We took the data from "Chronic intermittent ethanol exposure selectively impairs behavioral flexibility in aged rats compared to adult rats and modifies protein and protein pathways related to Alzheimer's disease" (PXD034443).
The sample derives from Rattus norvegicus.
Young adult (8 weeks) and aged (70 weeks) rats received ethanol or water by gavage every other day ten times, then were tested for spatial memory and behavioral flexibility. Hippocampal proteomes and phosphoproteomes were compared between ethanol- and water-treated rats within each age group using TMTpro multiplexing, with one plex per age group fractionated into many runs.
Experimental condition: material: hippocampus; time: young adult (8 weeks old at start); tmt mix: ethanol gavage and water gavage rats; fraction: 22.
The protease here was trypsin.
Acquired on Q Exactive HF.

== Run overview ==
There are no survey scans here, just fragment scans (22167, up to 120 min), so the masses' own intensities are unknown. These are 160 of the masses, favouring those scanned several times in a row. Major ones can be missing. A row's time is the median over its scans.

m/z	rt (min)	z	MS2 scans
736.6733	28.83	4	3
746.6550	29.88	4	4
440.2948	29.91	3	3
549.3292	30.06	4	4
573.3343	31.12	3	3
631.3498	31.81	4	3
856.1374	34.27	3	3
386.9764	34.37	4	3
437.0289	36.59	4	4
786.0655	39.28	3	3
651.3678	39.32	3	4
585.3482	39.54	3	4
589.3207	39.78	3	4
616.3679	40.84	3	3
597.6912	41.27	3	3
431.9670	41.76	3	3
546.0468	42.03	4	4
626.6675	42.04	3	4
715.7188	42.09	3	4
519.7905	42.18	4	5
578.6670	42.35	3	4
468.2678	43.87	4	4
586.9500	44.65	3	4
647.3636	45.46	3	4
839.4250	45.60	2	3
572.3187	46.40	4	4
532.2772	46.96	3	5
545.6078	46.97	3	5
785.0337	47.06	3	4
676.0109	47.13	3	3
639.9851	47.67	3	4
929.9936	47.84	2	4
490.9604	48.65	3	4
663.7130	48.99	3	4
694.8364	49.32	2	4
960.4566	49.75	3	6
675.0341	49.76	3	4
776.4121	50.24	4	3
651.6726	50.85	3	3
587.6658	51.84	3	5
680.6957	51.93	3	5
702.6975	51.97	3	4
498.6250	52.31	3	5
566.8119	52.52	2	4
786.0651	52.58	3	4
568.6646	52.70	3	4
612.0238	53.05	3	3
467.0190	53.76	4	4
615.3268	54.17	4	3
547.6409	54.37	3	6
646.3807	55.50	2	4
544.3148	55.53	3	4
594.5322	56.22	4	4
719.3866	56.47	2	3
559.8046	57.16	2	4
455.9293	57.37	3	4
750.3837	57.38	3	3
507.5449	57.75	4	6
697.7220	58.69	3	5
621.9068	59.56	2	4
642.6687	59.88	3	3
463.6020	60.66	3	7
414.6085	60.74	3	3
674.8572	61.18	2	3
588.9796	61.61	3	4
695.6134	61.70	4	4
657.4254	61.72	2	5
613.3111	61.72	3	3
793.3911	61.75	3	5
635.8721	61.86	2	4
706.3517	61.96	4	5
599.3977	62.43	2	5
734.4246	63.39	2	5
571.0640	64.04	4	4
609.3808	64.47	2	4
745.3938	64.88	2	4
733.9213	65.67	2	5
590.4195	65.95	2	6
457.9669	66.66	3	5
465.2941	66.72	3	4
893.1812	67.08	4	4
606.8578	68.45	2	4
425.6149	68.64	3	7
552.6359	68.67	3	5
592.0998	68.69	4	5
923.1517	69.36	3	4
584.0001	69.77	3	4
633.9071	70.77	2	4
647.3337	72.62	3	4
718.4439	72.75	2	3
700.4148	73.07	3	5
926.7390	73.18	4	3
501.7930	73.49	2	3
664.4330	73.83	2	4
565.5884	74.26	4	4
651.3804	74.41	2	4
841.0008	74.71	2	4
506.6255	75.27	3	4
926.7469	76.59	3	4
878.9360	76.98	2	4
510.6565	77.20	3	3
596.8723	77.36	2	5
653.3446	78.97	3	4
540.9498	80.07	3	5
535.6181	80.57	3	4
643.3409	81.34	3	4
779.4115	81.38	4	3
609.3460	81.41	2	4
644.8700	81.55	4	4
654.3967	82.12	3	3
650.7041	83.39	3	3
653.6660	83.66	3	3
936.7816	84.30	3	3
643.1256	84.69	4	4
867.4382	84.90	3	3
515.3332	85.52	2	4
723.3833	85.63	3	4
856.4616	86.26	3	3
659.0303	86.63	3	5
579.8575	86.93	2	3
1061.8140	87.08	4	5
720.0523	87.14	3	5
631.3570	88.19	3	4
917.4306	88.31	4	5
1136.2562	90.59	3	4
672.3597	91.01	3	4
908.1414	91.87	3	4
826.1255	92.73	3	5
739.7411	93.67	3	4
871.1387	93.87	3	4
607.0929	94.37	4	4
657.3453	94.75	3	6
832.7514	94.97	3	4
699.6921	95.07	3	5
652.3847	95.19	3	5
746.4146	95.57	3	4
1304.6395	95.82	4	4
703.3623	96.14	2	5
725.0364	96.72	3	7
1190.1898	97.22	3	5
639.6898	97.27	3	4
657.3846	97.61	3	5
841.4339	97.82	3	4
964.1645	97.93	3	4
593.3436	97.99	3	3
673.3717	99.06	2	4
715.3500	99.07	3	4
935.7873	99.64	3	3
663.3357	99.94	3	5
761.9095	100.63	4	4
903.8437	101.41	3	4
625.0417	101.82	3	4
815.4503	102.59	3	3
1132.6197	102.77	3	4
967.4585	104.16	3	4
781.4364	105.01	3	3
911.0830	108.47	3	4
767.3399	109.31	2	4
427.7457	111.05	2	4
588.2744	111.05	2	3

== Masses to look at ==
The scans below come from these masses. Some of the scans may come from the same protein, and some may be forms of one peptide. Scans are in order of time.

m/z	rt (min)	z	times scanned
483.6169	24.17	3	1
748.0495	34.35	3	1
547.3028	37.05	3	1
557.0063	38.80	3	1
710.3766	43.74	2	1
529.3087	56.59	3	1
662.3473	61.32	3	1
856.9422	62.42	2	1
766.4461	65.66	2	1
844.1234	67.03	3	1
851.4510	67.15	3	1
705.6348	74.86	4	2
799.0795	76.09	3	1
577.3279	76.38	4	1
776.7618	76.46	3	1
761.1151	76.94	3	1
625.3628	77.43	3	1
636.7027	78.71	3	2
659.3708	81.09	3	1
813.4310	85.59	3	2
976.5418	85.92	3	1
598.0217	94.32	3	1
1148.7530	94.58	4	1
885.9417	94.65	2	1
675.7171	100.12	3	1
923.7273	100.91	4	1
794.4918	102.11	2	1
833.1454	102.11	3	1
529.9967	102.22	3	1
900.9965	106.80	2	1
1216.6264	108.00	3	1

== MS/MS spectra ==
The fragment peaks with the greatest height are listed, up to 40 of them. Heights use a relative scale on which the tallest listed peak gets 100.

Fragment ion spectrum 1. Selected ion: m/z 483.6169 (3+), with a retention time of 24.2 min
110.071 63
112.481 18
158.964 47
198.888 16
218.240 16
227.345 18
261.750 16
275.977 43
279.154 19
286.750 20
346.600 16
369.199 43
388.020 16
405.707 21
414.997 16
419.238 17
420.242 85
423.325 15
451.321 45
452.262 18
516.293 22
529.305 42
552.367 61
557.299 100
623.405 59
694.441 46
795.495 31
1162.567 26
Fragment ions: 451.321 is y1; 552.367 is y2; 623.405 is y3; 694.441 is y4; 795.495 is y5; 420.242 is b1; 557.299 is b2; 279.154 is b2(2+); 369.199 is b4-18(2+); 529.305 is a2; 110.071 is imm. H
Putative IDs: {"[TMTpro]-DHPTAATK[TMTpro]": 0.99}

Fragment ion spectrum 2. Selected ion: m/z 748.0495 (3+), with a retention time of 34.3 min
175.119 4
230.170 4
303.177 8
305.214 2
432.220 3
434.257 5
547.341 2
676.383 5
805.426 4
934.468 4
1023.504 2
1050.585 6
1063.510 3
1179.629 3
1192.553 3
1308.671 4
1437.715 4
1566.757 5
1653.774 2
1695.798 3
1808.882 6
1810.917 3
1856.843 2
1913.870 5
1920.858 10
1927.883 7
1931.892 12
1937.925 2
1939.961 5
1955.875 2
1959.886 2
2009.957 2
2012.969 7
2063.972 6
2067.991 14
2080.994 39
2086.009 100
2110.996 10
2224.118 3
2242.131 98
Fragment ions: 175.119 is y1; 303.177 is y2; 432.220 is y3; 1050.585 is y6; 1179.629 is y7; 1308.671 is y8; 1437.715 is y9; 1566.757 is y10; 1695.798 is y11; 1808.882 is y12; 434.257 is b1; 547.341 is b2; 676.383 is b3; 805.426 is b4; 934.468 is b5; 1063.510 is b6; 1192.553 is b7; 1810.917 is b10; 1939.961 is b11; 2242.131 is precursor; 305.214 is whole tag
Putative IDs: {"[TMTpro]-ELEEEEEGK[TMTpro]EEQR": 0.99}

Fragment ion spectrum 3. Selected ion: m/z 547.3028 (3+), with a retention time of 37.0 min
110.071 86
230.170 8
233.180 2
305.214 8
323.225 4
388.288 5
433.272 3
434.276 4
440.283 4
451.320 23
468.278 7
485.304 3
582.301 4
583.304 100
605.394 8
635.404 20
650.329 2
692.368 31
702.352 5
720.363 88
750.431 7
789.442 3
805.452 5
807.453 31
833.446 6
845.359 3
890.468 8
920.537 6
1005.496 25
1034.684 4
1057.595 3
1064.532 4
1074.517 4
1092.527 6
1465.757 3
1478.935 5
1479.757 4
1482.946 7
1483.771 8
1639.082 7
Fragment ions: 451.320 is y1; 635.404 is y3; 750.431 is y4; 807.453 is y5; 920.537 is y6; 1057.595 is y7; 468.278 is b1; 583.304 is b2; 720.363 is b3; 833.446 is b4; 890.468 is b5; 1005.496 is b6; 1092.527 is b7; 789.442 is y5-18; 702.352 is b3-18; 1074.517 is b7-18; 440.283 is a1; 692.368 is a3; 805.452 is a4; 1064.532 is a7; 110.071 is imm. H; 305.214 is whole tag
Putative IDs: {"[TMTpro]-YDHLGDSPK[TMTpro]": 0.99}

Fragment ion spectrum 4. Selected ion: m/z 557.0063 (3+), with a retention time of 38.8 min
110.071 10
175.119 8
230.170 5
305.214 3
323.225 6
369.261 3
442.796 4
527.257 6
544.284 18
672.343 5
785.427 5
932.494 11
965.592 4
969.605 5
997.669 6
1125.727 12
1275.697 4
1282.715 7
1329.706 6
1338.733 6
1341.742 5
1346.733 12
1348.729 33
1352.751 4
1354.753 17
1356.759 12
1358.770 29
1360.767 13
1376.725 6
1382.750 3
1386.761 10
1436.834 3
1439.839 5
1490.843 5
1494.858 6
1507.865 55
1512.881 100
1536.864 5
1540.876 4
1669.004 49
Fragment ions: 175.119 is y1; 544.284 is y5; 672.343 is y6; 785.427 is y7; 932.494 is y8; 369.261 is b1(2+); 442.796 is b2(2+); 997.669 is b3; 1125.727 is b4; 527.257 is y5-17; 1669.004 is precursor; 305.214 is whole tag
Putative IDs: {"[TMTpro]-K[TMTpro]FLQPGSQR": 0.99}

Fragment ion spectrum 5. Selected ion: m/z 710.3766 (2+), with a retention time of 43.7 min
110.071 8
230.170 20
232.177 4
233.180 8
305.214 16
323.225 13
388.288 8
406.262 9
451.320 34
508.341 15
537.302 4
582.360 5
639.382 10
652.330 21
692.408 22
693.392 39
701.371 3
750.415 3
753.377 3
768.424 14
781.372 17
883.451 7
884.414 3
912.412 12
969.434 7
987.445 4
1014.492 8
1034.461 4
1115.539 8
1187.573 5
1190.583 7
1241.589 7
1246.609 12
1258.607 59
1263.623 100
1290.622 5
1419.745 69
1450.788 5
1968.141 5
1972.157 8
Fragment ions: 451.320 is y1; 508.341 is y2; 639.382 is y3; 768.424 is y4; 883.451 is y5; 1014.492 is y6; 406.262 is b1; 537.302 is b2; 652.330 is b3; 781.372 is b4; 912.412 is b5; 969.434 is b6; 750.415 is y4-18; 753.377 is a4; 884.414 is a5; 701.371 is precursor-18(2+); 1419.745 is precursor; 305.214 is whole tag
Putative IDs: {"[TMTpro]-TMDEMGK[TMTpro]": 0.99}

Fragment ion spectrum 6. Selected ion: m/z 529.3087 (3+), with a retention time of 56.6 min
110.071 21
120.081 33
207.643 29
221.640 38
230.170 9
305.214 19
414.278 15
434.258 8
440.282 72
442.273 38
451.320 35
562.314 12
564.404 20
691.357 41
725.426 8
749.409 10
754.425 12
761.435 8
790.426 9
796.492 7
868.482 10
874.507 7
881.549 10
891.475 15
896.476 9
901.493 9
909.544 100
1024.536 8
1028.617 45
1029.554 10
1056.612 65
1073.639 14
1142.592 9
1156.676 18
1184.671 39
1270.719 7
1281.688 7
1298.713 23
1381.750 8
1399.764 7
Fragment ions: 451.320 is y1; 564.404 is y2; 796.492 is y4; 434.258 is b1; 562.314 is b2; 691.357 is b3; 790.426 is b4; 891.475 is b5; 305.214 is whole tag
Putative IDs: {"[TMTpro]-EQEVTMLK[TMTpro]": 0.99}

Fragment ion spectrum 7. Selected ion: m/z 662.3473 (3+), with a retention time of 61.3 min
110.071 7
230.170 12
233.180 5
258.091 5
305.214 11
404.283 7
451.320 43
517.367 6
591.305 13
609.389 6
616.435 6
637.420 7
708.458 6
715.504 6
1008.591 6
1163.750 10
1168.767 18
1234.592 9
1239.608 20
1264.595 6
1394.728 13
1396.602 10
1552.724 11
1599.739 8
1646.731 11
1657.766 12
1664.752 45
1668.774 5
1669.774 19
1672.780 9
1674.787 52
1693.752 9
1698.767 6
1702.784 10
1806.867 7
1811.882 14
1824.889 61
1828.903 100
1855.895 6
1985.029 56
Fragment ions: -
Putative IDs: no reliable match

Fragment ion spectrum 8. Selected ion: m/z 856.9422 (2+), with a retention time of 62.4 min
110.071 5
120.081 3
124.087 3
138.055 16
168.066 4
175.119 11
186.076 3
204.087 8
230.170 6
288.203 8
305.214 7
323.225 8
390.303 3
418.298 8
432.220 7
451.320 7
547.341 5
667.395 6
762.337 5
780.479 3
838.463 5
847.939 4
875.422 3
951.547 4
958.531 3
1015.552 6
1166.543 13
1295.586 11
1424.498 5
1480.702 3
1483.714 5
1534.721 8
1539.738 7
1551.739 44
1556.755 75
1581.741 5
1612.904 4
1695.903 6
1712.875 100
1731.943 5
Fragment ions: 175.119 is y1; 432.220 is y4; 762.337 is y8; 875.422 is y9; 1166.543 is y12; 1295.586 is y13; 418.298 is b1; 547.341 is b2; 838.463 is b5; 951.547 is b6; 390.303 is a1; 847.939 is precursor-18(2+); 1712.875 is precursor; 120.081 is imm. F; 305.214 is whole tag
Putative IDs: {"[TMTpro]-LEGSFLGGSEAGER": 0.90}

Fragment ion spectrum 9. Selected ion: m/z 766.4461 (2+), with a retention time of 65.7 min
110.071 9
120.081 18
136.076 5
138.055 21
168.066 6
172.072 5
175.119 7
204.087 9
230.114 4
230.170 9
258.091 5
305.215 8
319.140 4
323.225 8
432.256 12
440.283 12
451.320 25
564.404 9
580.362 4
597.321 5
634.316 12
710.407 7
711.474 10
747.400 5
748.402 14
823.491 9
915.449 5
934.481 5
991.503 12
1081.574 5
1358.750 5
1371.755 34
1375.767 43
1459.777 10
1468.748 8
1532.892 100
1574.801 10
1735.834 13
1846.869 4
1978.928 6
Fragment ions: 451.320 is y1; 580.362 is y2; 597.321 is b2; 710.407 is b3; 823.491 is b4; 1081.574 is b6; 440.283 is a1; 136.076 is imm. Y; 305.215 is whole tag
Putative IDs: {"[TMTpro]-YELLEEK[TMTpro]": 0.90}

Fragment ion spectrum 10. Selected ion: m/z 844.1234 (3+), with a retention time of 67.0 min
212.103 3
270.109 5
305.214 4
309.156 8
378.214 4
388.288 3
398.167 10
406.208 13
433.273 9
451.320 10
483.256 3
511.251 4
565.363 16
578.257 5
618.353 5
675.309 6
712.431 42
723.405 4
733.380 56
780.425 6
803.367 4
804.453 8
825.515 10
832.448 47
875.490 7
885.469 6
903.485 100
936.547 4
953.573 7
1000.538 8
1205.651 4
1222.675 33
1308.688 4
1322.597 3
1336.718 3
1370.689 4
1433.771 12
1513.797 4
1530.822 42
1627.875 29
Fragment ions: 451.320 is y1; 565.363 is y2; 712.431 is y3; 825.515 is y4; 953.573 is y5; 1222.675 is y8; 1336.718 is y9; 1433.771 is y10; 1530.822 is y11; 1627.875 is y12; 433.273 is b1; 618.353 is b3; 733.380 is b4; 832.448 is b5; 903.485 is b6; 1000.538 is b7; 1308.688 is b10; 936.547 is y5-17; 1205.651 is y8-17; 1513.797 is y11-17; 885.469 is b6-18; 804.453 is a5; 875.490 is a6; 212.103 is internal PN; 270.109 is internal PGD; 309.156 is internal PPN; 398.167 is internal PGDQ; 406.208 is internal PPPN; 511.251 is internal PGDQI; 578.257 is internal PPNPGD; 305.214 is whole tag
Putative IDs: {"[TMTpro]-QGQDVAPPPNPGDQIFNK[TMTpro]": 0.99}

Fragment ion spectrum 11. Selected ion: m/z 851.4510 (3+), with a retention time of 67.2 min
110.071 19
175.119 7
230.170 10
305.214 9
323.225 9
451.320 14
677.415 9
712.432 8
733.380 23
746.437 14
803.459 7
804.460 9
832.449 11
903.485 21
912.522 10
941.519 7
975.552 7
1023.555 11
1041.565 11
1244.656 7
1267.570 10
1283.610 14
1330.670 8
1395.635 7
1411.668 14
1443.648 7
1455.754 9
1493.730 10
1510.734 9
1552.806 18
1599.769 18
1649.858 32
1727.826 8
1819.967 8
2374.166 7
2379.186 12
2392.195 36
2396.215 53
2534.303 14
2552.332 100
Against scan 10, the neutral mass is about 21.98 Da heavier. Shared peaks include that scan's b4, b5, b6, y1 and y3. Moved by the same mass: scan 10's y8 to 1244.656, y10 to 1455.754, y11 to 1552.806, y12 to 1649.858.
Fragment ions: 451.320 is y1; 712.432 is y3; 1244.656 is y8; 1455.754 is y10; 1552.806 is y11; 1649.858 is y12; 1819.967 is y14; 733.380 is b4; 832.449 is b5; 903.485 is b6; 1599.769 is b13; 1727.826 is b14; 2552.332 is precursor; 305.214 is whole tag
Putative IDs: {"[TMTpro]-QGQDVAPPPNPGDQIFNK[TMTpro] + a sodium ion in place of a proton (+21.982 Da) (site open)": 0.90}

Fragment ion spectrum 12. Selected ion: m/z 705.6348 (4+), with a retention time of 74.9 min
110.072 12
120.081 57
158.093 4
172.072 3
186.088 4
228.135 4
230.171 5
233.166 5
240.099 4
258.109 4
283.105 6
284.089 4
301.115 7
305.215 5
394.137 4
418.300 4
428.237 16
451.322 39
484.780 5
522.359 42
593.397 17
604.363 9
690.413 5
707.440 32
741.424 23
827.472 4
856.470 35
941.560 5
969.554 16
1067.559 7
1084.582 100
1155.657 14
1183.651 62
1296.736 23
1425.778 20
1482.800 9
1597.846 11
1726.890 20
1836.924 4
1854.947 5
Fragment ions: -
Putative IDs: none found

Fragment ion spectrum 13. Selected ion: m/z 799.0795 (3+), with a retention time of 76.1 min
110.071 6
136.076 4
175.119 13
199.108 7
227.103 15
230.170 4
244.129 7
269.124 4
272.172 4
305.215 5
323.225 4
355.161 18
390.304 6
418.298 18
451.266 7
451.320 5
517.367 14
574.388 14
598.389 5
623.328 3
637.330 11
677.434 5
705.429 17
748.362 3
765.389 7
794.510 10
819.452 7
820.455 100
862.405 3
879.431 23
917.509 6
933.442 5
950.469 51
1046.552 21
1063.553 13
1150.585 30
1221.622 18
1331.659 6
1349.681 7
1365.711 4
Fragment ions: 175.119 is y1; 451.266 is y3; 637.330 is y5; 765.389 is y6; 879.431 is y7; 950.469 is y8; 1063.553 is y9; 1150.585 is y10; 1221.622 is y11; 1349.681 is y12; 418.298 is b1; 517.367 is b2; 574.388 is b3; 705.429 is b4; 820.455 is b5; 917.509 is b6; 1046.552 is b7; 748.362 is y6-17; 862.405 is y7-17; 933.442 is y8-17; 1331.659 is y12-18; 390.304 is a1; 677.434 is a4; 199.108 is internal PE-28; 227.103 is internal PE; 355.161 is internal PEQ; 136.076 is imm. Y; 305.215 is whole tag
Putative IDs: {"[TMTpro]-LVGMDPEQASIANQGEYIR": 0.99}

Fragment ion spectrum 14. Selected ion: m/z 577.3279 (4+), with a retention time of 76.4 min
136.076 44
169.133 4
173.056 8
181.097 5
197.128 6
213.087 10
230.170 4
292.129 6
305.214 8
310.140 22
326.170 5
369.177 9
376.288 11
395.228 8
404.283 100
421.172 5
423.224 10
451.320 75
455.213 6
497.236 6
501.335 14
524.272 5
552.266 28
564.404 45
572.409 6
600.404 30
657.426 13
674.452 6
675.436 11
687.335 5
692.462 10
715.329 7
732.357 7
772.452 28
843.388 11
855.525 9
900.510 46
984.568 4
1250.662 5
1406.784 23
Fragment ions: 451.320 is y1; 564.404 is y2; 692.462 is y3; 855.525 is y4; 984.568 is y5; 1406.784 is y9; 404.283 is b1; 501.335 is b2; 600.404 is b3; 657.426 is b4; 772.452 is b5; 900.510 is b6; 674.452 is y3-18; 675.436 is y3-17; 376.288 is a1; 572.409 is a3; 169.133 is internal PV-28; 173.056 is internal GD; 197.128 is internal PV; 213.087 is internal PD; 292.129 is internal YQ; 310.140 is internal PPD; 326.170 is internal PDI; 369.177 is internal PVGD; 421.172 is internal EYQ; 423.224 is internal PPDI; 455.213 is internal PDIE; 497.236 is internal PVGDQ; 552.266 is internal PPDIE; 715.329 is internal PPDIEY; 136.076 is imm. Y; 305.214 is whole tag
Putative IDs: {"[TMTpro]-VPVGDQPPDIEYQIK[TMTpro]": 0.99}

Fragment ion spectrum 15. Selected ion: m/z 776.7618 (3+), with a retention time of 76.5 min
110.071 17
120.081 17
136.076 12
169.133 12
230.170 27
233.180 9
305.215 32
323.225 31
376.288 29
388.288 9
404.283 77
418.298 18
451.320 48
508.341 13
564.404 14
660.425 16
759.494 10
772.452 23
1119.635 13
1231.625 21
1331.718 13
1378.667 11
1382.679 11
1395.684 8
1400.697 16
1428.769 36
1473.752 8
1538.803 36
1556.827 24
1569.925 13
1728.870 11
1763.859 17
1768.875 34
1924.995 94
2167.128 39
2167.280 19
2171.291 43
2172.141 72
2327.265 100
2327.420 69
Compared with scan 14, the neutral mass is about 21.98 Da heavier. The peaks in common include scan 14's b1, b5, y1 and y2. Moved by the same mass: that scan's y9 to 1428.769.
Fragment ions: 451.320 is y1; 564.404 is y2; 1331.718 is y8; 1428.769 is y9; 1556.827 is y10; 1728.870 is y12; 1924.995 is y14; 404.283 is b1; 772.452 is b5; 1231.625 is b9; 1473.752 is b11; 1538.803 is y10-18; 376.288 is a1; 136.076 is imm. Y; 305.215 is whole tag
Putative IDs: {"[TMTpro]-VPVGDQPPDIEYQIK[TMTpro] with a sodium ion in place of a proton (+21.982 Da); the site is not settled": 0.90}

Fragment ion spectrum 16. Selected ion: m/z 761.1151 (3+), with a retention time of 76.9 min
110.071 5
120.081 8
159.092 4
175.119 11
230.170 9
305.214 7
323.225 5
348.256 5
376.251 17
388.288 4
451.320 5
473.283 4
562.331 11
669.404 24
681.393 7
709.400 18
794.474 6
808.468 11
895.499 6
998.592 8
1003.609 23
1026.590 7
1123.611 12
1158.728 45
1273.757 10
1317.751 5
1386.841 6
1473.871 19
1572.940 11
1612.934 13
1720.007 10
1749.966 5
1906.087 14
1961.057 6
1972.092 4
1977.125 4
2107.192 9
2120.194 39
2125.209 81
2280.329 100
Fragment ions: 175.119 is y1; 473.283 is y4; 669.404 is y6; 1158.728 is y8; 1273.757 is y9; 1386.841 is y10; 1473.871 is y11; 1572.940 is y12; 1720.007 is y13; 1906.087 is y14; 376.251 is b1; 562.331 is b2; 709.400 is b3; 808.468 is b4; 895.499 is b5; 1123.611 is b7; 1612.934 is b9; 348.256 is a1; 120.081 is imm. F; 159.092 is imm. W; 305.214 is whole tag
Putative IDs: {"[TMTpro]-AWFVSLDGK[TMTpro]PVAQVR": 0.99}

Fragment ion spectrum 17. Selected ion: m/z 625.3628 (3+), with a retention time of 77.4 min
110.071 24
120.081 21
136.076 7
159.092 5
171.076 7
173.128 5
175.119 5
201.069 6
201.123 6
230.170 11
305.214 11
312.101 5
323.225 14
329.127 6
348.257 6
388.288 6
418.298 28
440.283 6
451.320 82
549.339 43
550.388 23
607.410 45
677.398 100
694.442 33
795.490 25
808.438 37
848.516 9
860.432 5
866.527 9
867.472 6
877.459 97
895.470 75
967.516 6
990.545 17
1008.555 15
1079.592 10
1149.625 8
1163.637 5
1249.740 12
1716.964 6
Fragment ions: 451.320 is y1; 550.388 is y2; 607.410 is y3; 694.442 is y4; 795.490 is y5; 866.527 is y6; 418.298 is b1; 549.339 is b2; 677.398 is b3; 808.438 is b4; 895.470 is b5; 1008.555 is b6; 1079.592 is b7; 848.516 is y6-18; 877.459 is b5-18; 990.545 is b6-18; 867.472 is a5; 173.128 is internal SL-28; 201.123 is internal SL; 305.214 is whole tag
Putative IDs: {"[TMTpro]-LMQMSLATSGVK[TMTpro]": 0.99}

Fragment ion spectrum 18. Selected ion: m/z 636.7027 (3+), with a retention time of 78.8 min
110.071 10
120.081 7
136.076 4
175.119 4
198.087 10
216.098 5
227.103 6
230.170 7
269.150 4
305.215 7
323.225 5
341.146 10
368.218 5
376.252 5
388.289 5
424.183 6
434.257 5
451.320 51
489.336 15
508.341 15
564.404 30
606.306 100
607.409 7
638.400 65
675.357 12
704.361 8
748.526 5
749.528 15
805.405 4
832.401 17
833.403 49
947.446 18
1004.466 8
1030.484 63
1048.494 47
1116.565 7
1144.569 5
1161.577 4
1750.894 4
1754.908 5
Fragment ions: 451.320 is y1; 564.404 is y2; 748.526 is y4; 434.257 is b1; 606.306 is b3; 832.401 is b5; 198.087 is internal NT-18; 216.098 is internal NT; 227.103 is internal PE; 341.146 is internal PEN; 305.215 is whole tag
Putative IDs: {"[TMTpro]-EGDPENTLLALK[TMTpro]": 0.99}

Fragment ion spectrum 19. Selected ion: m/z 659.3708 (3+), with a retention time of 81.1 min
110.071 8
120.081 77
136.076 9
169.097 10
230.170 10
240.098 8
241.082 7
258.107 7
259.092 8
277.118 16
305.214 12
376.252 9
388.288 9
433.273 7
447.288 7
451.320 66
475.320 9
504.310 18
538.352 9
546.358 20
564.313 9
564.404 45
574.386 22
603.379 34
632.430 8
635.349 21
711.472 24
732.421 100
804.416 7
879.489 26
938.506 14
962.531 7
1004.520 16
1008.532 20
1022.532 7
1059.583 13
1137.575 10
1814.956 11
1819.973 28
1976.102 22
Fragment ions: 451.320 is y1; 564.404 is y2; 711.472 is y3; 376.252 is b1; 447.288 is b2; 504.310 is b3; 603.379 is b4; 732.421 is b5; 879.489 is b6; 1008.532 is b7; 1137.575 is b8; 1976.102 is precursor; 240.098 is internal EQ-18; 241.082 is internal EE-18; 258.107 is internal EQ; 259.092 is internal EE; 277.118 is internal EF; 120.081 is imm. F; 305.214 is whole tag
Putative IDs: {"[TMTpro]-AAGVEFEEQFLK[TMTpro]": 0.99}

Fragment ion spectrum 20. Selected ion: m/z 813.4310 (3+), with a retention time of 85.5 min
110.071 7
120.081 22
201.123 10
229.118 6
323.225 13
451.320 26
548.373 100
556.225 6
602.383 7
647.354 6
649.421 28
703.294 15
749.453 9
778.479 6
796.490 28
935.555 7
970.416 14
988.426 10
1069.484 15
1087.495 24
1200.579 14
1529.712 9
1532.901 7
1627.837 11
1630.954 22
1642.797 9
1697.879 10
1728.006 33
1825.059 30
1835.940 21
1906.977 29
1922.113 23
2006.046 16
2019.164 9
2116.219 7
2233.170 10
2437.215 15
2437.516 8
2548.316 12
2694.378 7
Fragment ions: 451.320 is y1; 548.373 is y2; 649.421 is y3; 796.490 is y4; 703.294 is b6; 988.426 is b9; 1087.495 is b10; 1200.579 is b11; 1529.712 is b14; 1642.797 is b15; 778.479 is y4-18; 970.416 is b9-18; 1069.484 is b10-18; 201.123 is internal TV; 556.225 is internal PEEEA; 120.081 is imm. F
Putative IDs: {"FPEEEAPSTVLSQNLFTPK[TMTpro]": 0.99}

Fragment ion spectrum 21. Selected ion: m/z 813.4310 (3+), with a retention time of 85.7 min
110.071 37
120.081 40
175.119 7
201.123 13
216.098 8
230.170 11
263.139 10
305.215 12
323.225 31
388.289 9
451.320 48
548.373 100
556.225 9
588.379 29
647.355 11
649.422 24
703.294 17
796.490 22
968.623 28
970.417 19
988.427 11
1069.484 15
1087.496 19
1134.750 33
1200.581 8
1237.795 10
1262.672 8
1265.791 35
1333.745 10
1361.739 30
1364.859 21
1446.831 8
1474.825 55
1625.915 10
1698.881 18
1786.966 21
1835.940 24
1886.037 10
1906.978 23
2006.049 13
Same precursor as scan 20 and at about the same time. Shared peaks include that scan's b6, b9, b10, b11, y1, y2, y3 and y4.
Fragment ions: 451.320 is y1; 548.373 is y2; 649.422 is y3; 796.490 is y4; 703.294 is b6; 988.427 is b9; 1087.496 is b10; 1200.581 is b11; 970.417 is b9-18; 1069.484 is b10-18; 556.225 is internal PEEEA; 120.081 is imm. F; 305.215 is whole tag
Putative IDs: {"FPEEEAPSTVLSQNLFTPK[TMTpro]": 0.90}

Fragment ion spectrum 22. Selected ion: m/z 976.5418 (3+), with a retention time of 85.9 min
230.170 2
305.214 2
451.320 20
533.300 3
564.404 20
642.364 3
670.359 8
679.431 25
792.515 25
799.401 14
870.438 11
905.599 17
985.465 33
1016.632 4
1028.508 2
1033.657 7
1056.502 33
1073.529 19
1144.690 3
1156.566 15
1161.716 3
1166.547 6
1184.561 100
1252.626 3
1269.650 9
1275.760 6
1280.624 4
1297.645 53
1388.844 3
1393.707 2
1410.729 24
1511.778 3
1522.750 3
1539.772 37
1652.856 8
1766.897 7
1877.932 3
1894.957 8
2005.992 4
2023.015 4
Fragment ions: 451.320 is y1; 564.404 is y2; 679.431 is y3; 792.515 is y4; 905.599 is y5; 1033.657 is y6; 1161.716 is y7; 1275.760 is y8; 1388.844 is y9; 533.300 is b3; 670.359 is b4; 799.401 is b5; 870.438 is b6; 985.465 is b7; 1056.502 is b8; 1184.561 is b9; 1297.645 is b10; 1410.729 is b11; 1539.772 is b12; 1652.856 is b13; 1766.897 is b14; 1894.957 is b15; 2023.015 is b16; 1016.632 is y6-17; 1144.690 is y7-17; 1166.547 is b9-18; 1280.624 is b10-17; 1393.707 is b11-17; 1522.750 is b12-17; 1877.932 is b15-17; 2005.992 is b16-17; 642.364 is a4; 1028.508 is a8; 1156.566 is a9; 1269.650 is a10; 1511.778 is a12; 305.214 is whole tag
Putative IDs: {"[TMTpro]-NGGHEADAQILELNQQLLDLK[TMTpro]": 0.99}

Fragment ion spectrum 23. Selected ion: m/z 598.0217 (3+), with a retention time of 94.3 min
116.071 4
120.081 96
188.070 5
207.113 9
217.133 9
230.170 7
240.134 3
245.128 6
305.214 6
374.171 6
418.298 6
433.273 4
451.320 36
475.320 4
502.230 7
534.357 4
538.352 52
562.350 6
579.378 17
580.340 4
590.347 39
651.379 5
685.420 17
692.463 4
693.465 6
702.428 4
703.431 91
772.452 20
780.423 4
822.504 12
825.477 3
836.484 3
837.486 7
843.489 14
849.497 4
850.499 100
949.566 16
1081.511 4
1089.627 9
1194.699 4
Fragment ions: 451.320 is y1; 538.352 is y2; 685.420 is y3; 772.452 is y4; 843.489 is y5; 1089.627 is y7; 418.298 is b1; 475.320 is b2; 590.347 is b3; 703.431 is b4; 850.499 is b5; 949.566 is b6; 825.477 is y5-18; 562.350 is a3; 822.504 is a5; 120.081 is imm. F; 305.214 is whole tag
Putative IDs: {"[TMTpro]-IGDLFVASFSK[TMTpro]": 0.99}

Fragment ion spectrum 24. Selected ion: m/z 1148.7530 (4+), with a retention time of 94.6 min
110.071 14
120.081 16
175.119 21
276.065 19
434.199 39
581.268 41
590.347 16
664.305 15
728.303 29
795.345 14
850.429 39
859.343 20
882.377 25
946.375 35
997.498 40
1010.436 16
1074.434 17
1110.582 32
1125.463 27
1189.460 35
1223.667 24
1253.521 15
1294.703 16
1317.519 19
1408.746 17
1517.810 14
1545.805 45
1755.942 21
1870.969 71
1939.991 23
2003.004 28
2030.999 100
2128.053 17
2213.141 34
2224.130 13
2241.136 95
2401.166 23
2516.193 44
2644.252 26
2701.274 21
Fragment ions: 175.119 is y1; 434.199 is y4; 581.268 is y5; 728.303 is y6; 859.343 is y7; 946.375 is y8; 1074.434 is y9; 1189.460 is y10; 1317.519 is y11; 590.347 is b3; 850.429 is b5; 997.498 is b6; 1110.582 is b7; 1223.667 is b8; 1294.703 is b9; 1408.746 is b10; 1545.805 is b11; 1755.942 is b13; 1870.969 is b14; 2030.999 is b15; 2128.053 is b16; 2241.136 is b17; 2401.166 is b18; 2516.193 is b19; 2644.252 is b20; 2701.274 is b21; 664.305 is y6-64; 795.345 is y7-64; 882.377 is y8-64; 1010.436 is y9-64; 1125.463 is y10-64; 1253.521 is y11-64; 1517.810 is a11; 2003.004 is a15; 2213.141 is a17; 276.065 is internal DC[Carbamidomethyl]; 110.071 is imm. H; 120.081 is imm. F
Putative IDs: {"[TMTpro]-EGVMEFLLANHPLDC[Carbamidomethyl]PIC[Carbamidomethyl]DQGGEC[Carbamidomethyl]DLQDQSMM[Oxidation]FGSDR": 0.90, "[TMTpro]-EGVMEFLLANHPLDC[Carbamidomethyl]PIC[Carbamidomethyl]DQGGEC[Carbamidomethyl]DLQDQSM[Oxidation]MFGSDR": 0.05}
These differ only in where the modification sits.

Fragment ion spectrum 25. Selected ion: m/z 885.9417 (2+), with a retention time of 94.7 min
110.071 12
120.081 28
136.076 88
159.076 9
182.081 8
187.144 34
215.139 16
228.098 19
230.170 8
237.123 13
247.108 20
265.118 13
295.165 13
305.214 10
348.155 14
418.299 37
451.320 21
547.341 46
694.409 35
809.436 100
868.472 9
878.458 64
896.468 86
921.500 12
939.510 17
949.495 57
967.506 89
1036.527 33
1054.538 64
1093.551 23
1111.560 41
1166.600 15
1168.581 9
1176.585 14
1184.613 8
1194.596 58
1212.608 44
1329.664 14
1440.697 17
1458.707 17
Fragment ions: 182.081 is y1; 295.165 is y2; 418.299 is b1; 547.341 is b2; 694.409 is b3; 809.436 is b4; 896.468 is b5; 967.506 is b6; 1054.538 is b7; 1111.560 is b8; 1212.608 is b9; 878.458 is b5-18; 949.495 is b6-18; 1036.527 is b7-18; 1093.551 is b8-18; 1194.596 is b9-18; 1458.707 is b11-18; 868.472 is a5; 939.510 is a6; 1184.613 is a9; 159.076 is internal SA; 187.144 is internal TL-28; 215.139 is internal TL; 237.123 is internal TY-28; 247.108 is internal TY-18; 265.118 is internal TY; 120.081 is imm. F; 136.076 is imm. Y; 305.214 is whole tag
Putative IDs: {"[TMTpro]-IEFDSASGTYTLY": 0.99}

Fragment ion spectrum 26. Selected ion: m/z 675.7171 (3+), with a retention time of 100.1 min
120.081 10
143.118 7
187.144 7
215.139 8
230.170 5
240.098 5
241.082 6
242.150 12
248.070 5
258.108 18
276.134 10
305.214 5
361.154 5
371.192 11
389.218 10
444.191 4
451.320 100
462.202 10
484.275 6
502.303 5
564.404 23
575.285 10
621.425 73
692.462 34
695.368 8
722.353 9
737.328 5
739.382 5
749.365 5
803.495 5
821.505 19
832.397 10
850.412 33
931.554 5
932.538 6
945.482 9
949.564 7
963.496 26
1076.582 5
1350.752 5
Fragment ions: 451.320 is y1; 564.404 is y2; 621.425 is y3; 692.462 is y4; 821.505 is y5; 949.564 is y6; 215.139 is b2; 462.202 is b4; 575.285 is b5; 722.353 is b6; 850.412 is b7; 963.496 is b8; 1076.582 is b9; 803.495 is y5-18; 931.554 is y6-18; 932.538 is y6-17; 444.191 is b4-18; 832.397 is b7-18; 945.482 is b8-18; 187.144 is a2; 240.098 is internal QE-18; 242.150 is internal QL; 248.070 is internal SC[Carbamidomethyl]; 258.108 is internal QE; 276.134 is internal FQ; 361.154 is internal SC[Carbamidomethyl]I; 371.192 is internal LQE; 389.218 is internal IFQ; 484.275 is internal LLQE; 502.303 is internal IFQL; 120.081 is imm. F; 305.214 is whole tag
Putative IDs: {"ITSC[Carbamidomethyl]IFQLLQEAGIK[TMTpro]": 0.99}

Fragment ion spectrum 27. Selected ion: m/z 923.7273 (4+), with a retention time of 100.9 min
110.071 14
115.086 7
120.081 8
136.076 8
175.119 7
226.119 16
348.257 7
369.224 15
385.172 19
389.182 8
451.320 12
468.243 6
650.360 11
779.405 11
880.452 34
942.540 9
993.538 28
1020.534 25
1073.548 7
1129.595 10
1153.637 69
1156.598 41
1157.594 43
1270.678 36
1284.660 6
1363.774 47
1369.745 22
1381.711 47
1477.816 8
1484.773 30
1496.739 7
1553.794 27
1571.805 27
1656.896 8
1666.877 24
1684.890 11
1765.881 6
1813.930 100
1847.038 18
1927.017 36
Fragment ions: 175.119 is y1; 650.360 is y5; 779.405 is y6; 880.452 is y7; 993.538 is y8; 1156.598 is y9; 1284.660 is y10; 1381.711 is y11; 1496.739 is y12; 1765.881 is y15; 1020.534 is b6; 1157.594 is b7; 1270.678 is b8; 1369.745 is b9; 1484.773 is b10; 1571.805 is b11; 1684.890 is b12; 1813.930 is b13; 1927.017 is b14; 1553.794 is b11-18; 1666.877 is b12-18; 1129.595 is a7; 1656.896 is a12; 226.119 is internal PQ; 385.172 is internal PTAD; 389.182 is internal PQY; 110.071 is imm. H; 136.076 is imm. Y
Putative IDs: {"[TMTpro]-LMQDDLHIVDSLELPTADPQYLTELAQYR": 0.99}

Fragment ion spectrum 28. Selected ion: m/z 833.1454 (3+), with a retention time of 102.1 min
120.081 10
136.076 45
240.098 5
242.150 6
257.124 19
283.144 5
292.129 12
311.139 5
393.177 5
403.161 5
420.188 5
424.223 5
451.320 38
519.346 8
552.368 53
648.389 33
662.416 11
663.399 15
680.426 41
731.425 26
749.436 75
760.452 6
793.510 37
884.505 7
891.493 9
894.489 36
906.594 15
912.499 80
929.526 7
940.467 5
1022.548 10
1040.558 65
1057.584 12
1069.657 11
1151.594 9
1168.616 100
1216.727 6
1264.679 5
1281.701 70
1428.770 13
Fragment ions: 451.320 is y1; 552.368 is y2; 680.426 is y3; 793.510 is y4; 906.594 is y5; 1069.657 is y6; 1216.727 is y7; 519.346 is b2; 648.389 is b3; 749.436 is b4; 912.499 is b5; 1040.558 is b6; 1168.616 is b7; 1281.701 is b8; 1428.770 is b9; 662.416 is y3-18; 663.399 is y3-17; 731.425 is b4-18; 894.489 is b5-18; 1022.548 is b6-18; 1151.594 is b7-17; 1264.679 is b8-17; 884.505 is a5; 242.150 is internal QL; 257.124 is internal QQ; 283.144 is internal FY-28; 292.129 is internal YQ; 311.139 is internal FY; 393.177 is internal TYQ; 420.188 is internal YQQ; 424.223 is internal LFY; 120.081 is imm. F; 136.076 is imm. Y
Putative IDs: {"[TMTpro]-TLETYQQLFYLLQTK[TMTpro]": 0.99}

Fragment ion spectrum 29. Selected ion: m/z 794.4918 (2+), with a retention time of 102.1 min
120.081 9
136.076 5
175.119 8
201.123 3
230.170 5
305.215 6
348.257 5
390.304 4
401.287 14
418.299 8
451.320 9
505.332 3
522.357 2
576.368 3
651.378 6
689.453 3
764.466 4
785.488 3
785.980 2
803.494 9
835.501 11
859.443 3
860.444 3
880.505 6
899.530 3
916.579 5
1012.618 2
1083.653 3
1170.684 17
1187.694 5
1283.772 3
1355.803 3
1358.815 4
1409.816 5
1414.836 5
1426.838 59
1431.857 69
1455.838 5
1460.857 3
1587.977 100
Fragment ions: 175.119 is y1; 401.287 is y3; 785.488 is y7; 899.530 is y8; 1012.618 is y9; 1083.653 is y10; 1170.684 is y11; 418.299 is b1; 505.332 is b2; 576.368 is b3; 689.453 is b4; 803.494 is b5; 916.579 is b6; 1187.694 is b9; 390.304 is a1; 785.980 is precursor-17(2+); 1587.977 is precursor; 305.215 is whole tag
Putative IDs: {"[TMTpro]-ISALNIVGDLLR": 0.99}

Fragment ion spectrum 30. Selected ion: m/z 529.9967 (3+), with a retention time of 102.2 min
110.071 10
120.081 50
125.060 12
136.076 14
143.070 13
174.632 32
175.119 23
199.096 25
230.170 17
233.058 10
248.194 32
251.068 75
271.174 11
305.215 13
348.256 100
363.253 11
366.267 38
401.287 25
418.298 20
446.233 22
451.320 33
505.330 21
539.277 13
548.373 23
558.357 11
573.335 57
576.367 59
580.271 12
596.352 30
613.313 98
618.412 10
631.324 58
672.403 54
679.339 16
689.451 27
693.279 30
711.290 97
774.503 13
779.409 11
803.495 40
The same neutral mass as scan 29, in a different charge state and at about the same time. The peaks in common include scan 29's b1, b2, b3, b4, b5, y1 and y3.
Fragment ions: 175.119 is y1; 401.287 is y3; 573.335 is y5; 672.403 is y6; 418.298 is b1; 505.330 is b2; 576.367 is b3; 689.451 is b4; 803.495 is b5; 271.174 is y2-17; 558.357 is b3-18; 548.373 is a3; 305.215 is whole tag
Putative IDs: {"[TMTpro]-ISALNIVGDLLR": 0.99}

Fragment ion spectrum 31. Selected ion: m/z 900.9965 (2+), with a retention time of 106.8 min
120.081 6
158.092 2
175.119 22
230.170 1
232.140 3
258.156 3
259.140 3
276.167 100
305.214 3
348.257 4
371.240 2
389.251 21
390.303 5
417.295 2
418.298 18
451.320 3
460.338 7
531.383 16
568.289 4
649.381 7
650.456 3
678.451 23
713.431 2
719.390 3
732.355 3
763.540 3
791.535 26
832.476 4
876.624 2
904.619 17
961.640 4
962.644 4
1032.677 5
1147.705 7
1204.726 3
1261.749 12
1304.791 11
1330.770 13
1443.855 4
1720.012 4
Fragment ions: 175.119 is y1; 276.167 is y2; 389.251 is y3; 418.298 is b1; 531.383 is b2; 678.451 is b3; 791.535 is b4; 904.619 is b5; 961.640 is b6; 1032.677 is b7; 1147.705 is b8; 1204.726 is b9; 1261.749 is b10; 158.092 is y1-17; 258.156 is y2-18; 259.140 is y2-17; 371.240 is y3-18; 390.303 is a1; 650.456 is a3; 763.540 is a4; 876.624 is a5; 120.081 is imm. F; 305.214 is whole tag; 962.644 is b6 isotope
Putative IDs: {"[TMTpro]-LLFLLGADGGC[Trioxidation]ITR": 0.90}

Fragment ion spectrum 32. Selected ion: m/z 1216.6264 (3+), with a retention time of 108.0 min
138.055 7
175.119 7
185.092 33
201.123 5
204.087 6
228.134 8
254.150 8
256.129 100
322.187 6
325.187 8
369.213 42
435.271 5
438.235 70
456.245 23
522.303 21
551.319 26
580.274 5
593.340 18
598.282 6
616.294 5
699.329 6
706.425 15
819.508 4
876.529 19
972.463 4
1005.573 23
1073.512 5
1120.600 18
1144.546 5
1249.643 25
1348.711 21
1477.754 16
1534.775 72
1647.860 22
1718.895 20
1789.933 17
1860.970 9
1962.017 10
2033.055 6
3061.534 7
Fragment ions: 175.119 is y1; 322.187 is y2; 435.271 is y3; 522.303 is y4; 593.340 is y5; 706.425 is y6; 819.508 is y7; 876.529 is y8; 1005.573 is y9; 1120.600 is y10; 1249.643 is y11; 1348.711 is y12; 1477.754 is y13; 1534.775 is y14; 1647.860 is y15; 1718.895 is y16; 1789.933 is y17; 1860.970 is y18; 1962.017 is y19; 2033.055 is y20; 185.092 is b2; 256.129 is b3; 369.213 is b4; 456.245 is b5; 3061.534 is y31-18; 438.235 is b5-18; 551.319 is b6-18; 228.134 is a3; 201.123 is internal LS
Putative IDs: {"[Acetyl]-AAALSLQPSTTASATTTATAAALGEVEDEGLLASLFR": 0.99}

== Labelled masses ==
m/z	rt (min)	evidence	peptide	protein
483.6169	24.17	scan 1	[TMTpro]-DHPTAATK[TMTpro]	Pc
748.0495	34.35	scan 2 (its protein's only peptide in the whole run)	[TMTpro]-ELEEEEEGK[TMTpro]EEQR	Pdcl3 (rests on one peptide)
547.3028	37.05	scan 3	[TMTpro]-YDHLGDSPK[TMTpro]	Ndufs1
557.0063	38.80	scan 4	[TMTpro]-K[TMTpro]FLQPGSQR	Gsta3 (or a close relative)
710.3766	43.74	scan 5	[TMTpro]-TMDEMGK[TMTpro]	Maoa
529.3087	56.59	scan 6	[TMTpro]-EQEVTMLK[TMTpro]	Myh11
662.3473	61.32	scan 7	unknown	-
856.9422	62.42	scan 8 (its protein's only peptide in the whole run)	[TMTpro]-LEGSFLGGSEAGER	Vgf (rests on one peptide)
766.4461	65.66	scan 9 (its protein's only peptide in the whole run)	[TMTpro]-YELLEEK[TMTpro]	Trpc6 (rests on one peptide)
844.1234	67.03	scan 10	[TMTpro]-QGQDVAPPPNPGDQIFNK[TMTpro]	Mapre3
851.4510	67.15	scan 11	[TMTpro]-QGQDVAPPPNPGDQIFNK[TMTpro] plus a sodium ion in place of a proton (+21.982 Da), site not determined	Mapre3
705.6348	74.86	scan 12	unknown	-
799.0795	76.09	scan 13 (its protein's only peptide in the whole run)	[TMTpro]-LVGMDPEQASIANQGEYIR	Zdhhc20 (rests on one peptide)
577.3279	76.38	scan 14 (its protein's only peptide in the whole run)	[TMTpro]-VPVGDQPPDIEYQIK[TMTpro]	Dnm2 (rests on one peptide)
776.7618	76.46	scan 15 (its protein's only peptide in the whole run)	[TMTpro]-VPVGDQPPDIEYQIK[TMTpro] plus a sodium ion in place of a proton (+21.982 Da), site not determined	Dnm2 (rests on one peptide)
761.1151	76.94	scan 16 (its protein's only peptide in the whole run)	[TMTpro]-AWFVSLDGK[TMTpro]PVAQVR	Fam171b (rests on one peptide)
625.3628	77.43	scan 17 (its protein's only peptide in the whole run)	[TMTpro]-LMQMSLATSGVK[TMTpro]	Amot (rests on one peptide)
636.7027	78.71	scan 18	[TMTpro]-EGDPENTLLALK[TMTpro]	Iqgap2
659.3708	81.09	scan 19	[TMTpro]-AAGVEFEEQFLK[TMTpro]	Gsta3
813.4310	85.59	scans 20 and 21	FPEEEAPSTVLSQNLFTPK[TMTpro]	Rpn2
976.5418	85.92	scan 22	[TMTpro]-NGGHEADAQILELNQQLLDLK[TMTpro]	Mapre3
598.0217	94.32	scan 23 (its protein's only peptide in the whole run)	[TMTpro]-IGDLFVASFSK[TMTpro]	Arhgef10l (rests on one peptide)
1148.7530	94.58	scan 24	[TMTpro]-EGVMEFLLANHPLDC[Carbamidomethyl]PIC[Carbamidomethyl]DQGGEC[Carbamidomethyl]DLQDQSMM[Oxidation]FGSDR (site uncertain)	Ndufs1
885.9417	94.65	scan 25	[TMTpro]-IEFDSASGTYTLY	Rpn2
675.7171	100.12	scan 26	ITSC[Carbamidomethyl]IFQLLQEAGIK[TMTpro]	Paics
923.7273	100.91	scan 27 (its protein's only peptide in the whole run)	[TMTpro]-LMQDDLHIVDSLELPTADPQYLTELAQYR	Mrpl4 (rests on one peptide)
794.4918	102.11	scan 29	[TMTpro]-ISALNIVGDLLR	Ndel1 (or a close relative)
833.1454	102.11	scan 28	[TMTpro]-TLETYQQLFYLLQTK[TMTpro]	Iqgap2
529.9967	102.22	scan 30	[TMTpro]-ISALNIVGDLLR	Ndel1 (or a close relative)
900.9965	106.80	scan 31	[TMTpro]-LLFLLGADGGC[Trioxidation]ITR	Ndufs1
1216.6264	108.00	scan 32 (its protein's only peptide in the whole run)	[Acetyl]-AAALSLQPSTTASATTTATAAALGEVEDEGLLASLFR	Cog8 (rests on one peptide)

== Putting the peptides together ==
- Scans 3, 24 and 31: 3 peptides of NADH-ubiquinone oxidoreductase 75 kDa subunit, mitochondrial (Ndufs1, Q66HF1). These scans cover residues 114-150, 442-450 and 544-557 of its 727 residues.
- Scans 4 and 19: 2 peptides of Glutathione S-transferase alpha-3 (Gsta3, P04904). These scans cover residues 25-36 and 196-204 of its 221 residues. 1 of the peptides could also come from a close relative.
- Scans 10, 11 and 22: 2 peptides of Microtubule-associated protein RP/EB family member 3 (Mapre3, Q5XIT1). These scans cover residues 131-148 and 193-213 of its 281 residues.
- Scans 18 and 28: 2 peptides of IQ motif containing GTPase activating protein 2 (Iqgap2, A0A8I6AM38). These scans cover residues 316-327 and 881-895 of its 1575 residues.
- Scans 20, 21 and 25: 2 peptides of Dolichyl-diphosphooligosaccharide--protein glycosyltransferase subunit 2 (Rpn2, P25235). These scans cover residues 470-482 and 505-523 of its 631 residues.